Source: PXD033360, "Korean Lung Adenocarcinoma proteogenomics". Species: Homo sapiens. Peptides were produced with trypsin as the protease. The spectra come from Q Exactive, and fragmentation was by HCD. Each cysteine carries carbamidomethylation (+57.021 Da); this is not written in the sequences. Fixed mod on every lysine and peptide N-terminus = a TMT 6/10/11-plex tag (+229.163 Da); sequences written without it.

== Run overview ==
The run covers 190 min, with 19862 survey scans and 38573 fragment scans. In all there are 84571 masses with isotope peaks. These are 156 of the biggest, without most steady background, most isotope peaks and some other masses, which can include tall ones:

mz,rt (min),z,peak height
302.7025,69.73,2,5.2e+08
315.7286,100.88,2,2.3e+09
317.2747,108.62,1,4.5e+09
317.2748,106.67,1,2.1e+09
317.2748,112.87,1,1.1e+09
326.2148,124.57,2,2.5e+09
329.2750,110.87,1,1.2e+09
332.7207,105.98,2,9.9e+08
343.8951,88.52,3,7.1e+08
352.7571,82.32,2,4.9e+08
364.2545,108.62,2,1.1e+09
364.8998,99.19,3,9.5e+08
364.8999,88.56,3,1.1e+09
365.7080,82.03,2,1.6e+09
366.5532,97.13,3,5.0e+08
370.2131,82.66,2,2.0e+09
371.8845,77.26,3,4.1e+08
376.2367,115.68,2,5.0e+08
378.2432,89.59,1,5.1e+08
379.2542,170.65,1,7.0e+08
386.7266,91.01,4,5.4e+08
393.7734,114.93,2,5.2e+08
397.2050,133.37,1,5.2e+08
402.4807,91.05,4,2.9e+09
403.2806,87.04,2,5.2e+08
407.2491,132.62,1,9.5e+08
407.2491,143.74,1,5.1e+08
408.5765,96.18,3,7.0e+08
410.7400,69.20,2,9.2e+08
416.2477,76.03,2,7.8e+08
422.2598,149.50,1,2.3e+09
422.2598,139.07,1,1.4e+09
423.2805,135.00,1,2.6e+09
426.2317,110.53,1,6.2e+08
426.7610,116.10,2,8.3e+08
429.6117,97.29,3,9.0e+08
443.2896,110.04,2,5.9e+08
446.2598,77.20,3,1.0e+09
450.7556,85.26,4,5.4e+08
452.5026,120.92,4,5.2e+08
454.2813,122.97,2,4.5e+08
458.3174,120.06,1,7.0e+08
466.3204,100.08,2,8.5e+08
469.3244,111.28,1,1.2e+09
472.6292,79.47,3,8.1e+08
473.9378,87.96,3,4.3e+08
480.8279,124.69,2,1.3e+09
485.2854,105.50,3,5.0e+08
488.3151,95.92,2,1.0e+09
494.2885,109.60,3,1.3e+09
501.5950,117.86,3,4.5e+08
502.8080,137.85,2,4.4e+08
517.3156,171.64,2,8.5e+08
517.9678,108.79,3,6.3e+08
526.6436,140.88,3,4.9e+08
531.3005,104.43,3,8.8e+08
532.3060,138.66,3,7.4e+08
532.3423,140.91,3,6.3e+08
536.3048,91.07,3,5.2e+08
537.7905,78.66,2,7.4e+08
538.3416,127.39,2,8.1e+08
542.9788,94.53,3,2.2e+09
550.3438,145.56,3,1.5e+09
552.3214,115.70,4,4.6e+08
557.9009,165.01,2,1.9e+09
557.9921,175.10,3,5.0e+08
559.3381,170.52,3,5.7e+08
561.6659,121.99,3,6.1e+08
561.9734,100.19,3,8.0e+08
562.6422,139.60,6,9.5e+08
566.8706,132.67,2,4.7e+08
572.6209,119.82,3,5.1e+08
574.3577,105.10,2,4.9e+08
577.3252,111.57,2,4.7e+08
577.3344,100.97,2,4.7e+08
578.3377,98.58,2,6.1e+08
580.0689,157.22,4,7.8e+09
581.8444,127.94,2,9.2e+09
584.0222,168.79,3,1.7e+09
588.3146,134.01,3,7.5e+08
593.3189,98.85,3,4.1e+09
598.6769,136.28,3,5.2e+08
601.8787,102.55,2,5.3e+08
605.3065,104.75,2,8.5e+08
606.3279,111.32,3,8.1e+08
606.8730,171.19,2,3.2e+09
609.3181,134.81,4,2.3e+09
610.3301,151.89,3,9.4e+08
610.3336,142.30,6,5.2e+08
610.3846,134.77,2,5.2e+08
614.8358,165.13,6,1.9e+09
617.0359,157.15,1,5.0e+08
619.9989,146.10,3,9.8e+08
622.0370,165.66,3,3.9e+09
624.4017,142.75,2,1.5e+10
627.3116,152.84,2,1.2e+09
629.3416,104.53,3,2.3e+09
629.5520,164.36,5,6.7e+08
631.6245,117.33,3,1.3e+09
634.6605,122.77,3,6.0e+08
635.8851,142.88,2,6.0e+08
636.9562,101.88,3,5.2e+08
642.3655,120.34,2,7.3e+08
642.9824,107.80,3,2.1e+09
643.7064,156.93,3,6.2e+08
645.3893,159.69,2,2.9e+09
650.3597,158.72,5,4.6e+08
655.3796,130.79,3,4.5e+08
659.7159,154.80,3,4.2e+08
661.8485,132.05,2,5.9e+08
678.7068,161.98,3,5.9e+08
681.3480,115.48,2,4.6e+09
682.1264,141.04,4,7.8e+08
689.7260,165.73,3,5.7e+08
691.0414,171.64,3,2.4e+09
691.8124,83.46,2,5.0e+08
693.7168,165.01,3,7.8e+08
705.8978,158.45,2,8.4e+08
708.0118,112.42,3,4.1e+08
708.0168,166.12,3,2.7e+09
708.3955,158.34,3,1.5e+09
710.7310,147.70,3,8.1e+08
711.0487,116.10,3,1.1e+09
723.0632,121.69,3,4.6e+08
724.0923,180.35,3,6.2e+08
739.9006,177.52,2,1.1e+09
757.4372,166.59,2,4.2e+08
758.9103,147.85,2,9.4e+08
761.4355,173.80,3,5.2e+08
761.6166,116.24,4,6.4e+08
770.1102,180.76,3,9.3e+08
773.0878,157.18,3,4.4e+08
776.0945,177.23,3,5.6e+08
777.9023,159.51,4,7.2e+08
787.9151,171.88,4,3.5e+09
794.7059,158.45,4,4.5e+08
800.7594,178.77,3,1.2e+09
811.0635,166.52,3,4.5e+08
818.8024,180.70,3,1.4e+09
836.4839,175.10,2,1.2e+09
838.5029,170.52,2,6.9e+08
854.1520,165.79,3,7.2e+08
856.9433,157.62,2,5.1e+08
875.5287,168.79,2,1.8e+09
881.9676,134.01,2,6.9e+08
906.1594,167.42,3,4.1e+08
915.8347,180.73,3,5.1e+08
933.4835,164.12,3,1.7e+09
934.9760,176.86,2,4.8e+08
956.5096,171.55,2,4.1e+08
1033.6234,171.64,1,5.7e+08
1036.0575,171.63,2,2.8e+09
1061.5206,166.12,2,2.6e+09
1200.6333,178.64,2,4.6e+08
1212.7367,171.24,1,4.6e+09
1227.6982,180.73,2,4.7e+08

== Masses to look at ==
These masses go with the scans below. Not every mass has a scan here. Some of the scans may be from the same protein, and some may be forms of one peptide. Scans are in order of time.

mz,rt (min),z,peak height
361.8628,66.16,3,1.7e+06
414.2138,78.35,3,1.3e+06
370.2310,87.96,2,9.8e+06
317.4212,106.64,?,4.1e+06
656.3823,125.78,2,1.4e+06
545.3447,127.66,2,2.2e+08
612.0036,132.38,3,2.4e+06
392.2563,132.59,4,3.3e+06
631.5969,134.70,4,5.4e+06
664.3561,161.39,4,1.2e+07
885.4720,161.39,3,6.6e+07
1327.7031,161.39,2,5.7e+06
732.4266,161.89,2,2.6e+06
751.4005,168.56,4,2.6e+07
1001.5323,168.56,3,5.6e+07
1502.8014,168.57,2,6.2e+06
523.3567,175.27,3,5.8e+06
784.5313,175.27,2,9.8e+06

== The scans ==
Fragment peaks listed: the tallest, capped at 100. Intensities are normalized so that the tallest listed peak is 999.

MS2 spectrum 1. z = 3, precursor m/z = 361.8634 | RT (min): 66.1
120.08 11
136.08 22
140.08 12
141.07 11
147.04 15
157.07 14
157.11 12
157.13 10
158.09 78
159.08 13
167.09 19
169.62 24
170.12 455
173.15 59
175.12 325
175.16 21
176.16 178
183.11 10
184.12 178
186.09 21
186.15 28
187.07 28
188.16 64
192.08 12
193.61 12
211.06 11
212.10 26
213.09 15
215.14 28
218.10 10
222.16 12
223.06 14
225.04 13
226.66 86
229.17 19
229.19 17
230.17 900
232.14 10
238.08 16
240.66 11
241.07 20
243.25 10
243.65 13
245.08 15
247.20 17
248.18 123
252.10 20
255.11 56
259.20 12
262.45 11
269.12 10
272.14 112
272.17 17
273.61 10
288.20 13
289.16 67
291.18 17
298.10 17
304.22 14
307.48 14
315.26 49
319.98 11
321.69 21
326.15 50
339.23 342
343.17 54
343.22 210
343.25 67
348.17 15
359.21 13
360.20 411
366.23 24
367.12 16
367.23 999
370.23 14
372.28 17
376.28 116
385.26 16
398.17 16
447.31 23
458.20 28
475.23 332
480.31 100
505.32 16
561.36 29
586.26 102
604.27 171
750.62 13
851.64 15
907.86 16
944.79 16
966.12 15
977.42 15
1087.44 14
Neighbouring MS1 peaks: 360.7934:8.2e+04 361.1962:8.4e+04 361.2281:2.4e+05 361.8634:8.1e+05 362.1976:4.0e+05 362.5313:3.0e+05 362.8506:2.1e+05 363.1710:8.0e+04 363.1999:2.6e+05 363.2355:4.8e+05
Explained peaks: 175.12 = y1 +R; 289.16 = y2 +N; 360.20 = y3 +A; 475.23 = y4 +D; 604.27 = y5 +E; 367.23 = b1 +H; 184.12 = b1++; 480.31 = b2 +L; 240.66 = b2++; 157.11 = y1-H2O; 158.09 = y1-NH3; 272.14 = y2-NH3; 343.17 = y3-NH3; 458.20 = y4-NH3; 586.26 = y5-H2O; 339.23 = a1; 159.08 = internal DA-CO; 186.09 = internal AN; 187.07 = internal DA; 245.08 = internal ED; 230.17 = intact tag
Leading candidate: HLEDANR 0.99

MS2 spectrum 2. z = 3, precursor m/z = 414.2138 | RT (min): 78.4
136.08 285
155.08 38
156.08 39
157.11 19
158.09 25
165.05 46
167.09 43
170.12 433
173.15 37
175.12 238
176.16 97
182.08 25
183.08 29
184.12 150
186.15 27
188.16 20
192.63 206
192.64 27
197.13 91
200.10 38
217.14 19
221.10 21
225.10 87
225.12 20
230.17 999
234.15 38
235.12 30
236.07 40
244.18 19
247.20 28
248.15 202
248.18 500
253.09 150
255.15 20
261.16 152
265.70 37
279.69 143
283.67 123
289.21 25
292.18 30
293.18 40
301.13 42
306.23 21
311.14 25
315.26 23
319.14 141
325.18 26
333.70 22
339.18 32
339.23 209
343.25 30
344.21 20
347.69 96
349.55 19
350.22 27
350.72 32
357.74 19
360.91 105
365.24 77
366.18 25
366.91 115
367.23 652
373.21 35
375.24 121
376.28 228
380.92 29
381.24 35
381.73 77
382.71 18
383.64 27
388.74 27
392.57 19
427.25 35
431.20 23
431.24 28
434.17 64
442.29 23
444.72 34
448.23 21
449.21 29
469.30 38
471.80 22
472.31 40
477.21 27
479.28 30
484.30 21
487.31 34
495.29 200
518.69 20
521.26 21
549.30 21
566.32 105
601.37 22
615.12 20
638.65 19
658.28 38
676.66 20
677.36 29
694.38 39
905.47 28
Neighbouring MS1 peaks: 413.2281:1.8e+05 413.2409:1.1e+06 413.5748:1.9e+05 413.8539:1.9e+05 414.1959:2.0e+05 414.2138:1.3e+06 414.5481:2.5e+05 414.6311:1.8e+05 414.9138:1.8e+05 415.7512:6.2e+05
Explained peaks: 182.08 = y1 +Y; 319.14 = y2 +H; 434.17 = y3 +D; 367.23 = b1 +H; 184.12 = b1++; 495.29 = b2 +Q; 248.15 = b2++; 566.32 = b3 +A; 283.67 = b3++; 694.38 = b4 +Q; 347.69 = b4++; 301.13 = y2-H2O; 658.28 = y5-NH3; 549.30 = b3-NH3; 677.36 = b4-NH3; 339.18 = b4-NH3++; 905.47 = b6-NH3; 339.23 = a1; 366.18 = internal IDH; 136.08 = Y immonium; 230.17 = intact tag
Leading candidate: HQAQIDHY 0.99

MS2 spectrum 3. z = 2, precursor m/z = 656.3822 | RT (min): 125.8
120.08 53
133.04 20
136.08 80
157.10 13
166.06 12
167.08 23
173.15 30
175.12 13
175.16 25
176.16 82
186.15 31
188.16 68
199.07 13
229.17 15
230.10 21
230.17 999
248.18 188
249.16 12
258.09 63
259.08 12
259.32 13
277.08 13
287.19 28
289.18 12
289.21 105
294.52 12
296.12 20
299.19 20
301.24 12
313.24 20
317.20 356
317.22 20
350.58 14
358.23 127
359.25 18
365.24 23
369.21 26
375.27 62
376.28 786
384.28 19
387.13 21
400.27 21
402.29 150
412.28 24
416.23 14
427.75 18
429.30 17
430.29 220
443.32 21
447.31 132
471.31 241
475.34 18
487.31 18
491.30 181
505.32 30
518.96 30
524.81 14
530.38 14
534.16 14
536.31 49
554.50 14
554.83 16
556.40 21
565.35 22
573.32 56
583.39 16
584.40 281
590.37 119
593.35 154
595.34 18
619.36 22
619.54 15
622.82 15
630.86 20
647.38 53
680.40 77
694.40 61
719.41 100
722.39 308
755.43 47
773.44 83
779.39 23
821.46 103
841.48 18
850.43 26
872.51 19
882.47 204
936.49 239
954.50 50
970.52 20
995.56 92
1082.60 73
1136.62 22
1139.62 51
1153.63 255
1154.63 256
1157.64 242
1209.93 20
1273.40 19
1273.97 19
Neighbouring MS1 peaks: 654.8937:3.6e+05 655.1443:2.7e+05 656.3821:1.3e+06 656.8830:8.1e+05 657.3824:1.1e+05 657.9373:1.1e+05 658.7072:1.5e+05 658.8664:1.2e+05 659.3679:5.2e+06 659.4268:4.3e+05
Explained peaks: 376.28 = y1 +K; 491.30 = y2 +D; 590.37 = y3 +V; 719.41 = y4 +E; 882.47 = y5 +Y; 995.56 = y6 +I; 317.20 = b1 +S; 430.29 = b2 +I; 593.35 = b3 +Y; 722.39 = b4 +E; 821.46 = b5 +V; 936.49 = b6 +D; 359.25 = y1-NH3; 412.28 = b2-H2O; 289.21 = a1; 402.29 = a2; 565.35 = a3; 694.40 = a4; 647.38 = p-H2O++; 136.08 = Y immonium; 230.17 = intact tag
Leading candidate: SIYEVDK 0.99

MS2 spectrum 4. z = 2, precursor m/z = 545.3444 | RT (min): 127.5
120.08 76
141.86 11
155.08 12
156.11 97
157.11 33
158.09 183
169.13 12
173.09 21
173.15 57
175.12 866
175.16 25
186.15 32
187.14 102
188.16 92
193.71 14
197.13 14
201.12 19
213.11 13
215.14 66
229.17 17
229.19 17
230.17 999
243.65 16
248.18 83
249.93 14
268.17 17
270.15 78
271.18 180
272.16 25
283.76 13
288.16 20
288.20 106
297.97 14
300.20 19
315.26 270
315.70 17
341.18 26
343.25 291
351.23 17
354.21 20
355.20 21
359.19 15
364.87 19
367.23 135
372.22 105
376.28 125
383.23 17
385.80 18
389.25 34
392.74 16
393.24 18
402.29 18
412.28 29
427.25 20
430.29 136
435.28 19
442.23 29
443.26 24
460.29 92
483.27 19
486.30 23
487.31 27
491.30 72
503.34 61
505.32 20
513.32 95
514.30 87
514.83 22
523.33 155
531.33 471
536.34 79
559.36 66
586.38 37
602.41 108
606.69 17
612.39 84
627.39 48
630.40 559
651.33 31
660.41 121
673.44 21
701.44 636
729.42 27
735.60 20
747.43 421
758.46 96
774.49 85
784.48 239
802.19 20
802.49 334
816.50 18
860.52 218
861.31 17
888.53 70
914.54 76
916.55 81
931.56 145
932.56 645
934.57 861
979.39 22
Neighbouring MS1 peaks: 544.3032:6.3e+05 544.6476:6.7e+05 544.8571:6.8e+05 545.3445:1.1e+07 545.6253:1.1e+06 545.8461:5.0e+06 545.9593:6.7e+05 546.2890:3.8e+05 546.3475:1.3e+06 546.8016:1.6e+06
Explained peaks: 175.12 = y1 +R; 288.20 = y2 +I; 389.25 = y3 +T; 460.29 = y4 +A; 559.36 = y5 +V; 660.41 = y6 +T; 747.43 = y7 +S; 343.25 = b1 +I; 430.29 = b2 +S; 531.33 = b3 +T; 630.40 = b4 +V; 701.44 = b5 +A; 802.49 = b6 +T; 157.11 = y1-H2O; 158.09 = y1-NH3; 271.18 = y2-NH3; 372.22 = y3-NH3; 443.26 = y4-NH3; 729.42 = y7-H2O; 412.28 = b2-H2O; 513.32 = b3-H2O; 612.39 = b4-H2O; 784.48 = b6-H2O; 315.26 = a1; 402.29 = a2; 503.34 = a3; 602.41 = a4; 673.44 = a5; 774.49 = a6; 536.34 = p-H2O++; 155.08 = internal AT-H2O; 173.09 = internal AT; 187.14 = internal TI-CO; 197.13 = internal TI-H2O; 201.12 = internal TV; 215.14 = internal TI; 270.15 = internal STV-H2O; 272.16 = internal TVA; 288.16 = internal STV; 359.19 = internal STVA; 230.17 = intact tag
Leading candidate: ISTVATIR 0.99

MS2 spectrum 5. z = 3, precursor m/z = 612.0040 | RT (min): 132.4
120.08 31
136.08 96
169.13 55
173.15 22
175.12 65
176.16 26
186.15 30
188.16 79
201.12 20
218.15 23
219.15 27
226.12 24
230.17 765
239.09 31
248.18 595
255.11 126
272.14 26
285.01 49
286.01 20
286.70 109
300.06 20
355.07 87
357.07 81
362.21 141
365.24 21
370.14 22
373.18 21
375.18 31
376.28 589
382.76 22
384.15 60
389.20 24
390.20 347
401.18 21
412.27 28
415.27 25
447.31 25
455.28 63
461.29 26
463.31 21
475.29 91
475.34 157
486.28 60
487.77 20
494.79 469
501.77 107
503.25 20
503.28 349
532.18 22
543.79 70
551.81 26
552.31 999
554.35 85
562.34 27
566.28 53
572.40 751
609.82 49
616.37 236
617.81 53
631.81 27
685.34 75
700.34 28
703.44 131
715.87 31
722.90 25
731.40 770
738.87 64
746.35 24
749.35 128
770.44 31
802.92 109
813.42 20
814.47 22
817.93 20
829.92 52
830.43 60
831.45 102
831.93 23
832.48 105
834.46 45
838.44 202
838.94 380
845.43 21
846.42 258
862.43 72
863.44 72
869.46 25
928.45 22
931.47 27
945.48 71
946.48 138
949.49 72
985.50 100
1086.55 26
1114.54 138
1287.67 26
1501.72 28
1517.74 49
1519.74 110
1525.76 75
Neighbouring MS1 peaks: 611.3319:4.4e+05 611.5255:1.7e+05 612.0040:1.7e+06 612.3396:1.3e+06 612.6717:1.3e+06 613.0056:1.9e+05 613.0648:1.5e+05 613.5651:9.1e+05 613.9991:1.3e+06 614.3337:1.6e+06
Explained peaks: 376.28 = y1 +K; 475.34 = y2 +V; 572.40 = y3 +P; 286.70 = y3++; 703.44 = y4 +M; 832.48 = y5 +E; 494.79 = y6++ +R; 552.31 = y7++ +D; 609.82 = y8++ +D; 722.90 = y10++ +LI; 390.20 = b1 +C; 503.28 = b2 +L; 616.37 = b3 +I; 731.40 = b4 +D; 846.42 = b5 +D; 501.77 = b6++ +R; 566.28 = b7++ +E; 631.81 = b8++ +M; 814.47 = y5-H2O; 486.28 = y6-NH3++; 543.79 = y7-NH3++; 985.50 = b6-NH3; 1114.54 = b7-NH3; 362.21 = a1; 475.29 = a2; 272.14 = internal DR; 401.18 = internal DRE; 230.17 = intact tag
Leading candidate: CLIDDREMPVK 0.99

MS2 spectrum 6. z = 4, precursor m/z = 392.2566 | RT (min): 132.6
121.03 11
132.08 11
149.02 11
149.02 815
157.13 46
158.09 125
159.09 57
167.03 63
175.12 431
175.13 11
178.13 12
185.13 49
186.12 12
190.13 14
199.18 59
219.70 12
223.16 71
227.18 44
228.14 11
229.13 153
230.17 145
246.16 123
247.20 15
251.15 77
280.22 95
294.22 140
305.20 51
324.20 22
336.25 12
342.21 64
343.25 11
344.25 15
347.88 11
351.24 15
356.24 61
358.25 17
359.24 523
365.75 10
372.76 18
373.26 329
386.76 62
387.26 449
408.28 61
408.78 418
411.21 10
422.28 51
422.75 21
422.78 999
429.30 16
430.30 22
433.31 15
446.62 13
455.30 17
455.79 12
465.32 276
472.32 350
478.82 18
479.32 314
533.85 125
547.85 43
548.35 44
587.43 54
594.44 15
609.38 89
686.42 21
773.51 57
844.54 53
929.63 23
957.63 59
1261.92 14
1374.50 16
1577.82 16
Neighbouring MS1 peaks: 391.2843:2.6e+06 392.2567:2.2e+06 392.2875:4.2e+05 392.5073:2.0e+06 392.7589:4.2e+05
Explained peaks: 175.12 = y1 +R; 246.16 = y2 +A; 359.24 = y3 +L; 472.32 = y4 +I; 609.38 = y5 +H; 305.20 = y5++; 587.43 = b1 +K; 294.22 = b1++; 773.51 = b2 +W; 387.26 = b2++; 844.54 = b3 +A; 422.78 = b3++; 957.63 = b4 +L; 479.32 = b4++; 547.85 = b5++ +H; 158.09 = y1-NH3; 228.14 = y2-H2O; 229.13 = y2-NH3; 342.21 = y3-NH3; 455.30 = y4-NH3; 929.63 = a4; 157.13 = internal AL-CO; 185.13 = internal AL; 199.18 = internal IL-CO; 223.16 = internal LH-CO; 227.18 = internal IL; 251.15 = internal LH; 159.09 = W immonium; 230.17 = intact tag; 548.35 = b5++ iso1
Leading candidate: KWALHILAR 0.99

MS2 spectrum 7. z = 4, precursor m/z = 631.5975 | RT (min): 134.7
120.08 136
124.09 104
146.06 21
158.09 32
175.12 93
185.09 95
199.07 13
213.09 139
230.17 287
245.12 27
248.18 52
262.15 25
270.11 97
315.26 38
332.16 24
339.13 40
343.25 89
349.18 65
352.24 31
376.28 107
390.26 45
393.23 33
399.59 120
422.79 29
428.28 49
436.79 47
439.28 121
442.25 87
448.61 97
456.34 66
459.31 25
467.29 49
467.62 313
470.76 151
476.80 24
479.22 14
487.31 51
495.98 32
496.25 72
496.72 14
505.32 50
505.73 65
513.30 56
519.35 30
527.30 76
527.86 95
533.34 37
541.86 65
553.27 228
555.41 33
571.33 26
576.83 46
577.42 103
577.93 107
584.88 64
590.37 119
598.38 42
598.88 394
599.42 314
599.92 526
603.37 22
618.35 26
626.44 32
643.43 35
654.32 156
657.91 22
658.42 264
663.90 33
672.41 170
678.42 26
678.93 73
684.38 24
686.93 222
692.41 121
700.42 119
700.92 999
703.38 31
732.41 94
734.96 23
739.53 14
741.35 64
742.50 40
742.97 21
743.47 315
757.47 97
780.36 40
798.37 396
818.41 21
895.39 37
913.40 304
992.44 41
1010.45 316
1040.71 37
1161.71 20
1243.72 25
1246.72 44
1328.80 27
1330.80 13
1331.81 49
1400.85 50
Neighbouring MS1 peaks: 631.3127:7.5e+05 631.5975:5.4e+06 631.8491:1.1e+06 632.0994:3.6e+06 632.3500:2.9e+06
Explained peaks: 175.12 = y1 +R; 262.15 = y2 +S; 349.18 = y3 +S; 496.25 = y4 +F; 553.27 = y5 +G; 654.32 = y6 +T; 741.35 = y7 +S; 798.37 = y8 +G; 913.40 = y9 +D; 1010.45 = y10 +P; 505.73 = y10++; 436.79 = b3++ +KRE; 541.86 = b5++ +PL; 598.88 = b6++ +N; 399.59 = b6+++; 672.41 = b7++ +F; 448.61 = b7+++; 1400.85 = b8 +G; 700.92 = b8++; 467.62 = b8+++; 757.47 = b9++ +I; 505.32 = b9+++; 158.09 = y1-NH3; 245.12 = y2-NH3; 332.16 = y3-NH3; 479.22 = y4-NH3; 780.36 = y8-H2O; 895.39 = y9-H2O; 992.44 = y10-H2O; 496.72 = y10-H2O++; 428.28 = b3-NH3++; 476.80 = b4-NH3++; 533.34 = b5-NH3++; 590.37 = b6-NH3++; 663.90 = b7-NH3++; 692.41 = b8-NH3++; 185.09 = internal PD-CO; 213.09 = internal PD; 270.11 = internal PDG; 120.08 = F immonium; 230.17 = intact tag
Leading candidate: KREPLNFGIPDGSTGFSSR 0.99

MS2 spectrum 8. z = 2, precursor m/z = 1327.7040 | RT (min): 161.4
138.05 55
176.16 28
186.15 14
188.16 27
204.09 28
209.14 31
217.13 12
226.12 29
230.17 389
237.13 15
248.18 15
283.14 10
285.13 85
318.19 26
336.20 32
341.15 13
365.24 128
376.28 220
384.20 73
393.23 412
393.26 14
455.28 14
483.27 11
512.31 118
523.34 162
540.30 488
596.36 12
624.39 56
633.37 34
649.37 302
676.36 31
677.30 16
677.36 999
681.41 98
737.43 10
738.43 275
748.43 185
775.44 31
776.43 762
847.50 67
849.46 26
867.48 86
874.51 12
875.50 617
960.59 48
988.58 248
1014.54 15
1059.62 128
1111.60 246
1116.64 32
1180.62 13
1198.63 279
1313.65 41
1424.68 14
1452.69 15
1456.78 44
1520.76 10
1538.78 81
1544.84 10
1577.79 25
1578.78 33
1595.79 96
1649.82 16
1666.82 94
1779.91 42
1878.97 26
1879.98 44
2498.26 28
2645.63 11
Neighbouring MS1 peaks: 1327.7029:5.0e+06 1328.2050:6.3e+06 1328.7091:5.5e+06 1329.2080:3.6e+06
Explained peaks: 376.28 = y1 +K; 523.34 = y2 +F; 624.39 = y3 +T; 681.41 = y4 +G; 738.43 = y5 +G; 867.48 = y6 +E; 1014.54 = y7 +F; 1111.60 = y8 +P; 1198.63 = y9 +S; 1313.65 = y10 +D; 1538.78 = y12 +PQ; 1595.79 = y13 +G; 1666.82 = y14 +A; 1779.91 = y15 +I; 1878.97 = y16 +V; 393.23 = b1 +Y; 540.30 = b2 +F; 677.36 = b3 +H; 776.43 = b4 +V; 875.50 = b5 +V; 988.58 = b6 +I; 1059.62 = b7 +A; 1116.64 = b8 +G; 1456.78 = b11 +PQD; 849.46 = y6-H2O; 1180.62 = y9-H2O; 1520.76 = y12-H2O; 1577.79 = y13-H2O; 1578.78 = y13-NH3; 365.24 = a1; 512.31 = a2; 649.37 = a3; 748.43 = a4; 847.50 = a5; 960.59 = a6; 209.14 = internal HV-CO; 226.12 = internal PQ; 237.13 = internal HV; 283.14 = internal GPQ; 285.13 = internal FH; 336.20 = internal HVV; 341.15 = internal PQD; 384.20 = internal FHV; 483.27 = internal FHVV; 230.17 = intact tag; 1879.98 = y16 iso1
Leading candidate: YFHVVIAGPQDSPFEGGTFK 0.99

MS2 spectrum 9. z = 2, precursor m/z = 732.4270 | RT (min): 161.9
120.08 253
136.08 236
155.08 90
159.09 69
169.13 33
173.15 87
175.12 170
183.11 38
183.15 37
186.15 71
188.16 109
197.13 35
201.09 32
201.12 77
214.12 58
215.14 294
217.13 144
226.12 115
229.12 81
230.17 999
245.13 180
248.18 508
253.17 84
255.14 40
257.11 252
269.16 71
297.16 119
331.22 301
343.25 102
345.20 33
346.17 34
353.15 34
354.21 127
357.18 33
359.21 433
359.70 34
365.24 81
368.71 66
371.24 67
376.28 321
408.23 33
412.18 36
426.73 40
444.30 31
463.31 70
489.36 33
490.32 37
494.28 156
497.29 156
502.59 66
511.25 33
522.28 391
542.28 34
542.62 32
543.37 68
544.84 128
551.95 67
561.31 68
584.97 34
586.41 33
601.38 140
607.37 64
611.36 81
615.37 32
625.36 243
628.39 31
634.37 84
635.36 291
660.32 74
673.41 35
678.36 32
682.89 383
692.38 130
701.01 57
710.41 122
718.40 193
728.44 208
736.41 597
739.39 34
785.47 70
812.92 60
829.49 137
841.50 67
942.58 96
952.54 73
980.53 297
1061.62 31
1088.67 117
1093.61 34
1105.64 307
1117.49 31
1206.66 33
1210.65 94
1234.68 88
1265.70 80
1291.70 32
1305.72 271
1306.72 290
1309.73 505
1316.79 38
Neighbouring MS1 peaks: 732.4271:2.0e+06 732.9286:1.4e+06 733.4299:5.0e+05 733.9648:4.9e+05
Explained peaks: 215.14 = y2 +PV; 371.24 = y3 +R; 728.44 = y6 +PFI; 829.49 = y7 +T; 942.58 = y8 +I; 1105.64 = y9 +Y; 359.21 = b1 +E; 522.28 = b2 +Y; 635.36 = b3 +I; 736.41 = b4 +T; 980.53 = b6 +PF; 1093.61 = b7 +I; 625.36 = b8++ +R; 197.13 = y2-H2O; 354.21 = y3-NH3; 718.40 = b4-H2O; 331.22 = a1; 494.28 = a2; 607.37 = a3; 952.54 = a6; 346.17 = internal TPF; 611.36 = internal PFIRP; 120.08 = F immonium; 136.08 = Y immonium; 230.17 = intact tag
Leading candidate: EYITPFIRPV 0.99

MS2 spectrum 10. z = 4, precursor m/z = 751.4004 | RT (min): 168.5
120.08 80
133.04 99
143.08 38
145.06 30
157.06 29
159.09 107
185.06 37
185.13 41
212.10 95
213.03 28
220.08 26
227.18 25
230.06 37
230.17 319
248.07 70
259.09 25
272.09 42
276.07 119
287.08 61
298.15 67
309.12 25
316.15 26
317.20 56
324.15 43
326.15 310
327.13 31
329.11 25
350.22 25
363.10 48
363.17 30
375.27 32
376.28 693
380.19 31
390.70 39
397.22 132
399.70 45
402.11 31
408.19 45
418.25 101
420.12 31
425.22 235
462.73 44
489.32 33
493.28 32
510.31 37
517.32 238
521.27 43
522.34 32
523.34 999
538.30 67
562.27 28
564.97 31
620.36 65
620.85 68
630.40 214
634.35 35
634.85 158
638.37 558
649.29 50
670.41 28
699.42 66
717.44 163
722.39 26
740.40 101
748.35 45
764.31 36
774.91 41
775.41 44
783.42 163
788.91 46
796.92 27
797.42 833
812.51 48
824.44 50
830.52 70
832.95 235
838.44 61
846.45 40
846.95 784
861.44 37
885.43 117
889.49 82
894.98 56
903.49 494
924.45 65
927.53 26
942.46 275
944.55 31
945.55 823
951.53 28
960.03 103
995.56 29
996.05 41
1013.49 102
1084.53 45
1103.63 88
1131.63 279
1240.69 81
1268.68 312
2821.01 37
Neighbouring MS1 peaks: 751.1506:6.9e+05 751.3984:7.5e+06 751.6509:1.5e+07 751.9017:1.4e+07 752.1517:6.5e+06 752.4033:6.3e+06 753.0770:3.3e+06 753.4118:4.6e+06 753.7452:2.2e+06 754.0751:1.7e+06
Explained peaks: 376.28 = y1 +K; 523.34 = y2 +F; 638.37 = y3 +D; 399.70 = y4++ +C; 885.43 = y5 +S; 942.46 = y6 +G; 1013.49 = y7 +A; 1084.53 = y8 +A; 317.20 = b1 +S; 418.25 = b2 +T; 517.32 = b3 +V; 630.40 = b4 +L; 717.44 = b5 +S; 830.52 = b6 +L; 945.55 = b7 +D; 1131.63 = b8 +W; 1268.68 = b9 +H; 634.85 = b9++; 740.40 = b11++ +PN; 797.42 = b12++ +N; 846.95 = b13++ +V; 903.49 = b14++ +L; 960.03 = b15++ +L; 995.56 = b16++ +A; 620.36 = y3-H2O; 390.70 = y4-H2O++; 924.45 = y6-H2O; 462.73 = y6-H2O++; 699.42 = b5-H2O; 812.51 = b6-H2O; 927.53 = b7-H2O; 788.91 = b12-NH3++; 838.44 = b13-NH3++; 894.98 = b14-NH3++; 951.53 = b15-NH3++; 489.32 = a3; 1103.63 = a8; 1240.69 = a9; 143.08 = internal AA; 145.06 = internal GS; 185.13 = internal LA; 212.10 = internal PN; 220.08 = internal SC-CO; 227.18 = internal LL; 230.06 = internal SC-H2O; 248.07 = internal SC; 276.07 = internal CD; 316.15 = internal SLD; 324.15 = internal WH; 326.15 = internal PNN; 363.10 = internal SCD; 420.12 = internal GSCD; 425.22 = internal PNNV; 538.30 = internal PNNVL; 120.08 = F immonium; 133.04 = C(cam) immonium; 159.09 = W immonium; 230.17 = intact tag
Leading candidate: STVLSLDWHPNNVLLAAGSCDFK 0.99

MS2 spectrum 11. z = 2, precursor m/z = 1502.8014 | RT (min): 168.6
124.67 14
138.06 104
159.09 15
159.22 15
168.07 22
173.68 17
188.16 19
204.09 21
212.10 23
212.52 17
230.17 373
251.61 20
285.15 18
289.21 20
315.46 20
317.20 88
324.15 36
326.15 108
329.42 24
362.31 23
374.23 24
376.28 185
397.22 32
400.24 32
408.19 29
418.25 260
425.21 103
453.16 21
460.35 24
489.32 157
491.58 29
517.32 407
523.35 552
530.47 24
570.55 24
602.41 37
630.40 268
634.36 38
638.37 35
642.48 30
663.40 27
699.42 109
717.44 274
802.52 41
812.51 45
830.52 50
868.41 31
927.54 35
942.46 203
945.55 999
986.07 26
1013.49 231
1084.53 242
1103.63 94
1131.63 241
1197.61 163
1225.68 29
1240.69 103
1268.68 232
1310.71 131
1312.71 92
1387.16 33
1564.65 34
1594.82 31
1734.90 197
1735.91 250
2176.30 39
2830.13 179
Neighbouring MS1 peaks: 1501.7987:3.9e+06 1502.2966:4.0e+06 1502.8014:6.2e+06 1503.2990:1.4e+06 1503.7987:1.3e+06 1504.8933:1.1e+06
Explained peaks: 376.28 = y1 +K; 523.35 = y2 +F; 638.37 = y3 +D; 942.46 = y6 +GSC; 1013.49 = y7 +A; 1084.53 = y8 +A; 1197.61 = y9 +L; 1310.71 = y10 +L; 1734.90 = y14; 317.20 = b1 +S; 418.25 = b2 +T; 517.32 = b3 +V; 630.40 = b4 +L; 717.44 = b5 +S; 830.52 = b6 +L; 945.55 = b7 +D; 1131.63 = b8 +W; 1268.68 = b9 +H; 868.41 = y5-NH3; 400.24 = b2-H2O; 699.42 = b5-H2O; 812.51 = b6-H2O; 927.54 = b7-H2O; 289.21 = a1; 489.32 = a3; 602.41 = a4; 802.52 = a6; 1103.63 = a8; 1240.69 = a9; 212.10 = internal PN; 324.15 = internal WH; 326.15 = internal PNN; 425.21 = internal PNNV; 159.09 = W immonium; 230.17 = intact tag; 1735.91 = y14 iso1
Leading candidate: STVLSLDWHPNNVLLAAGSCDFK selected as M+2 0.95

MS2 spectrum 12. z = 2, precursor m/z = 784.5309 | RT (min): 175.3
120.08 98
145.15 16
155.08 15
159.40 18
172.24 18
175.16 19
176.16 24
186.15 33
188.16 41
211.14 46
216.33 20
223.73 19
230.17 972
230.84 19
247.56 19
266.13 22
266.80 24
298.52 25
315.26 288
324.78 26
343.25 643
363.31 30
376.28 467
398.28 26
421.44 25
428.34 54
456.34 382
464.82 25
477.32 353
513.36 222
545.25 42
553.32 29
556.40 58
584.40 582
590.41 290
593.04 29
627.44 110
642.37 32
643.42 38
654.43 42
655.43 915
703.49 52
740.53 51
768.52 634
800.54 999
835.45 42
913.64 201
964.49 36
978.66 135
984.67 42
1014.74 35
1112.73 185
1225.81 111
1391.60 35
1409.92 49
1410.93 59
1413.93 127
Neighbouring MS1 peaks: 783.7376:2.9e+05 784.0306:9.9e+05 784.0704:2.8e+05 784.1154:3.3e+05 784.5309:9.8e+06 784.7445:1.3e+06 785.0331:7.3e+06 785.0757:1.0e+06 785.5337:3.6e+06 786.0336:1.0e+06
Explained peaks: 376.28 = y1 +K; 477.32 = y2 +T; 590.41 = y3 +L; 703.49 = y4 +L; 800.54 = y5 +P; 913.64 = y6 +L; 984.67 = y7 +A; 1112.73 = y9 +GA; 1225.81 = y10 +L; 343.25 = b1 +L; 456.34 = b2 +L; 513.36 = b3 +G; 584.40 = b4 +A; 655.43 = b5 +A; 768.52 = b6 +L; 978.66 = b8 +PL; 315.26 = a1; 428.34 = a2; 556.40 = a4; 627.44 = a5; 740.53 = a6; 211.14 = internal LP; 230.17 = intact tag
Leading candidate: LLGAALPLLTK 0.99

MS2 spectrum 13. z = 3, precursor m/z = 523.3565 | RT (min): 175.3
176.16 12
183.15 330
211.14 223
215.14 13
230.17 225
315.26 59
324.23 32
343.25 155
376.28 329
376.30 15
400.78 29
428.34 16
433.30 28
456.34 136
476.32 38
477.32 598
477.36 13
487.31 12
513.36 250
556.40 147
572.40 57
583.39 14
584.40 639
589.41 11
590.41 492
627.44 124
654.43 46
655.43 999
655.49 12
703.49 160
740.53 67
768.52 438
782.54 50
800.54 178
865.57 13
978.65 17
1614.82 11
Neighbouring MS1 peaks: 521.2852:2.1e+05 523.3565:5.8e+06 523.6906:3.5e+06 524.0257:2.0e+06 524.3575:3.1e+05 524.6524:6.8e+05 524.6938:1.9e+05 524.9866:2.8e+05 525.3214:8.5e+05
The same neutral mass as scan 12, at another charge and at about the same time. The peaks in common include scan 12's b5, b6, b8, y1, y2, y3, y4 and y5.
Explained peaks: 376.28 = y1 +K; 477.32 = y2 +T; 590.41 = y3 +L; 703.49 = y4 +L; 800.54 = y5 +P; 400.78 = y5++; 343.25 = b1 +L; 456.34 = b2 +L; 513.36 = b3 +G; 584.40 = b4 +A; 655.43 = b5 +A; 768.52 = b6 +L; 865.57 = b7 +P; 978.65 = b8 +L; 572.40 = y3-H2O; 782.54 = y5-H2O; 315.26 = a1; 428.34 = a2; 556.40 = a4; 627.44 = a5; 740.53 = a6; 183.15 = internal LP-CO; 211.14 = internal LP; 215.14 = internal LT; 324.23 = internal LPL; 230.17 = intact tag
Leading candidate: LLGAALPLLTK 0.99

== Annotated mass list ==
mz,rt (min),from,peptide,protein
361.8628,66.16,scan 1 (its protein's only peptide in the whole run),HLEDANR,HOOK2 (rests on one peptide)
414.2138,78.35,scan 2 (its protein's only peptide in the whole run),HQAQIDHY,RTN4 (rests on one peptide)
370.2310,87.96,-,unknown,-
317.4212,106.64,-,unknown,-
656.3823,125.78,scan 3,SIYEVDK,ARPC1A
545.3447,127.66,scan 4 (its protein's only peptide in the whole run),ISTVATIR,SMYD4 (or a close relative) (rests on one peptide)
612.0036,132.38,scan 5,CLIDDREMPVK,IPO7
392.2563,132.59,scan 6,KWALHILAR,IPO7
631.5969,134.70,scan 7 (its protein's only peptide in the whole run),KREPLNFGIPDGSTGFSSR,EBAG9 (rests on one peptide)
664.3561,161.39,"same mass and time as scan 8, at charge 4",YFHVVIAGPQDSPFEGGTFK,UBE2N
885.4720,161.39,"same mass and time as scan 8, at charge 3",YFHVVIAGPQDSPFEGGTFK,UBE2N
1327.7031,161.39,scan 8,YFHVVIAGPQDSPFEGGTFK,UBE2N
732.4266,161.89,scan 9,EYITPFIRPV,IPO7
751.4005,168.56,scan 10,STVLSLDWHPNNVLLAAGSCDFK,ARPC1A (or a close relative)
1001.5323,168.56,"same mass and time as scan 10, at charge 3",STVLSLDWHPNNVLLAAGSCDFK,ARPC1A (or a close relative)
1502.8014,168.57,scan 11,STVLSLDWHPNNVLLAAGSCDFK selected as M+2,ARPC1A (or a close relative)
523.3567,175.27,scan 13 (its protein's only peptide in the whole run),LLGAALPLLTK,MYBBP1A (rests on one peptide)
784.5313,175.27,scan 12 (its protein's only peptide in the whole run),LLGAALPLLTK,MYBBP1A (rests on one peptide)

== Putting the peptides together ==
- Scans 3, 10 and 11: 2 peptides of Actin-related protein 2/3 complex subunit 1A (ARPC1A, Q92747). These scans cover residues 143-165 and 331-337 of its 370 residues. 1 of the peptides could also come from a close relative.
- Scans 5, 6 and 9: 3 peptides of Importin-7 (IPO7, O95373). These scans cover residues 262-270, 504-514 and 533-542 of its 1038 residues.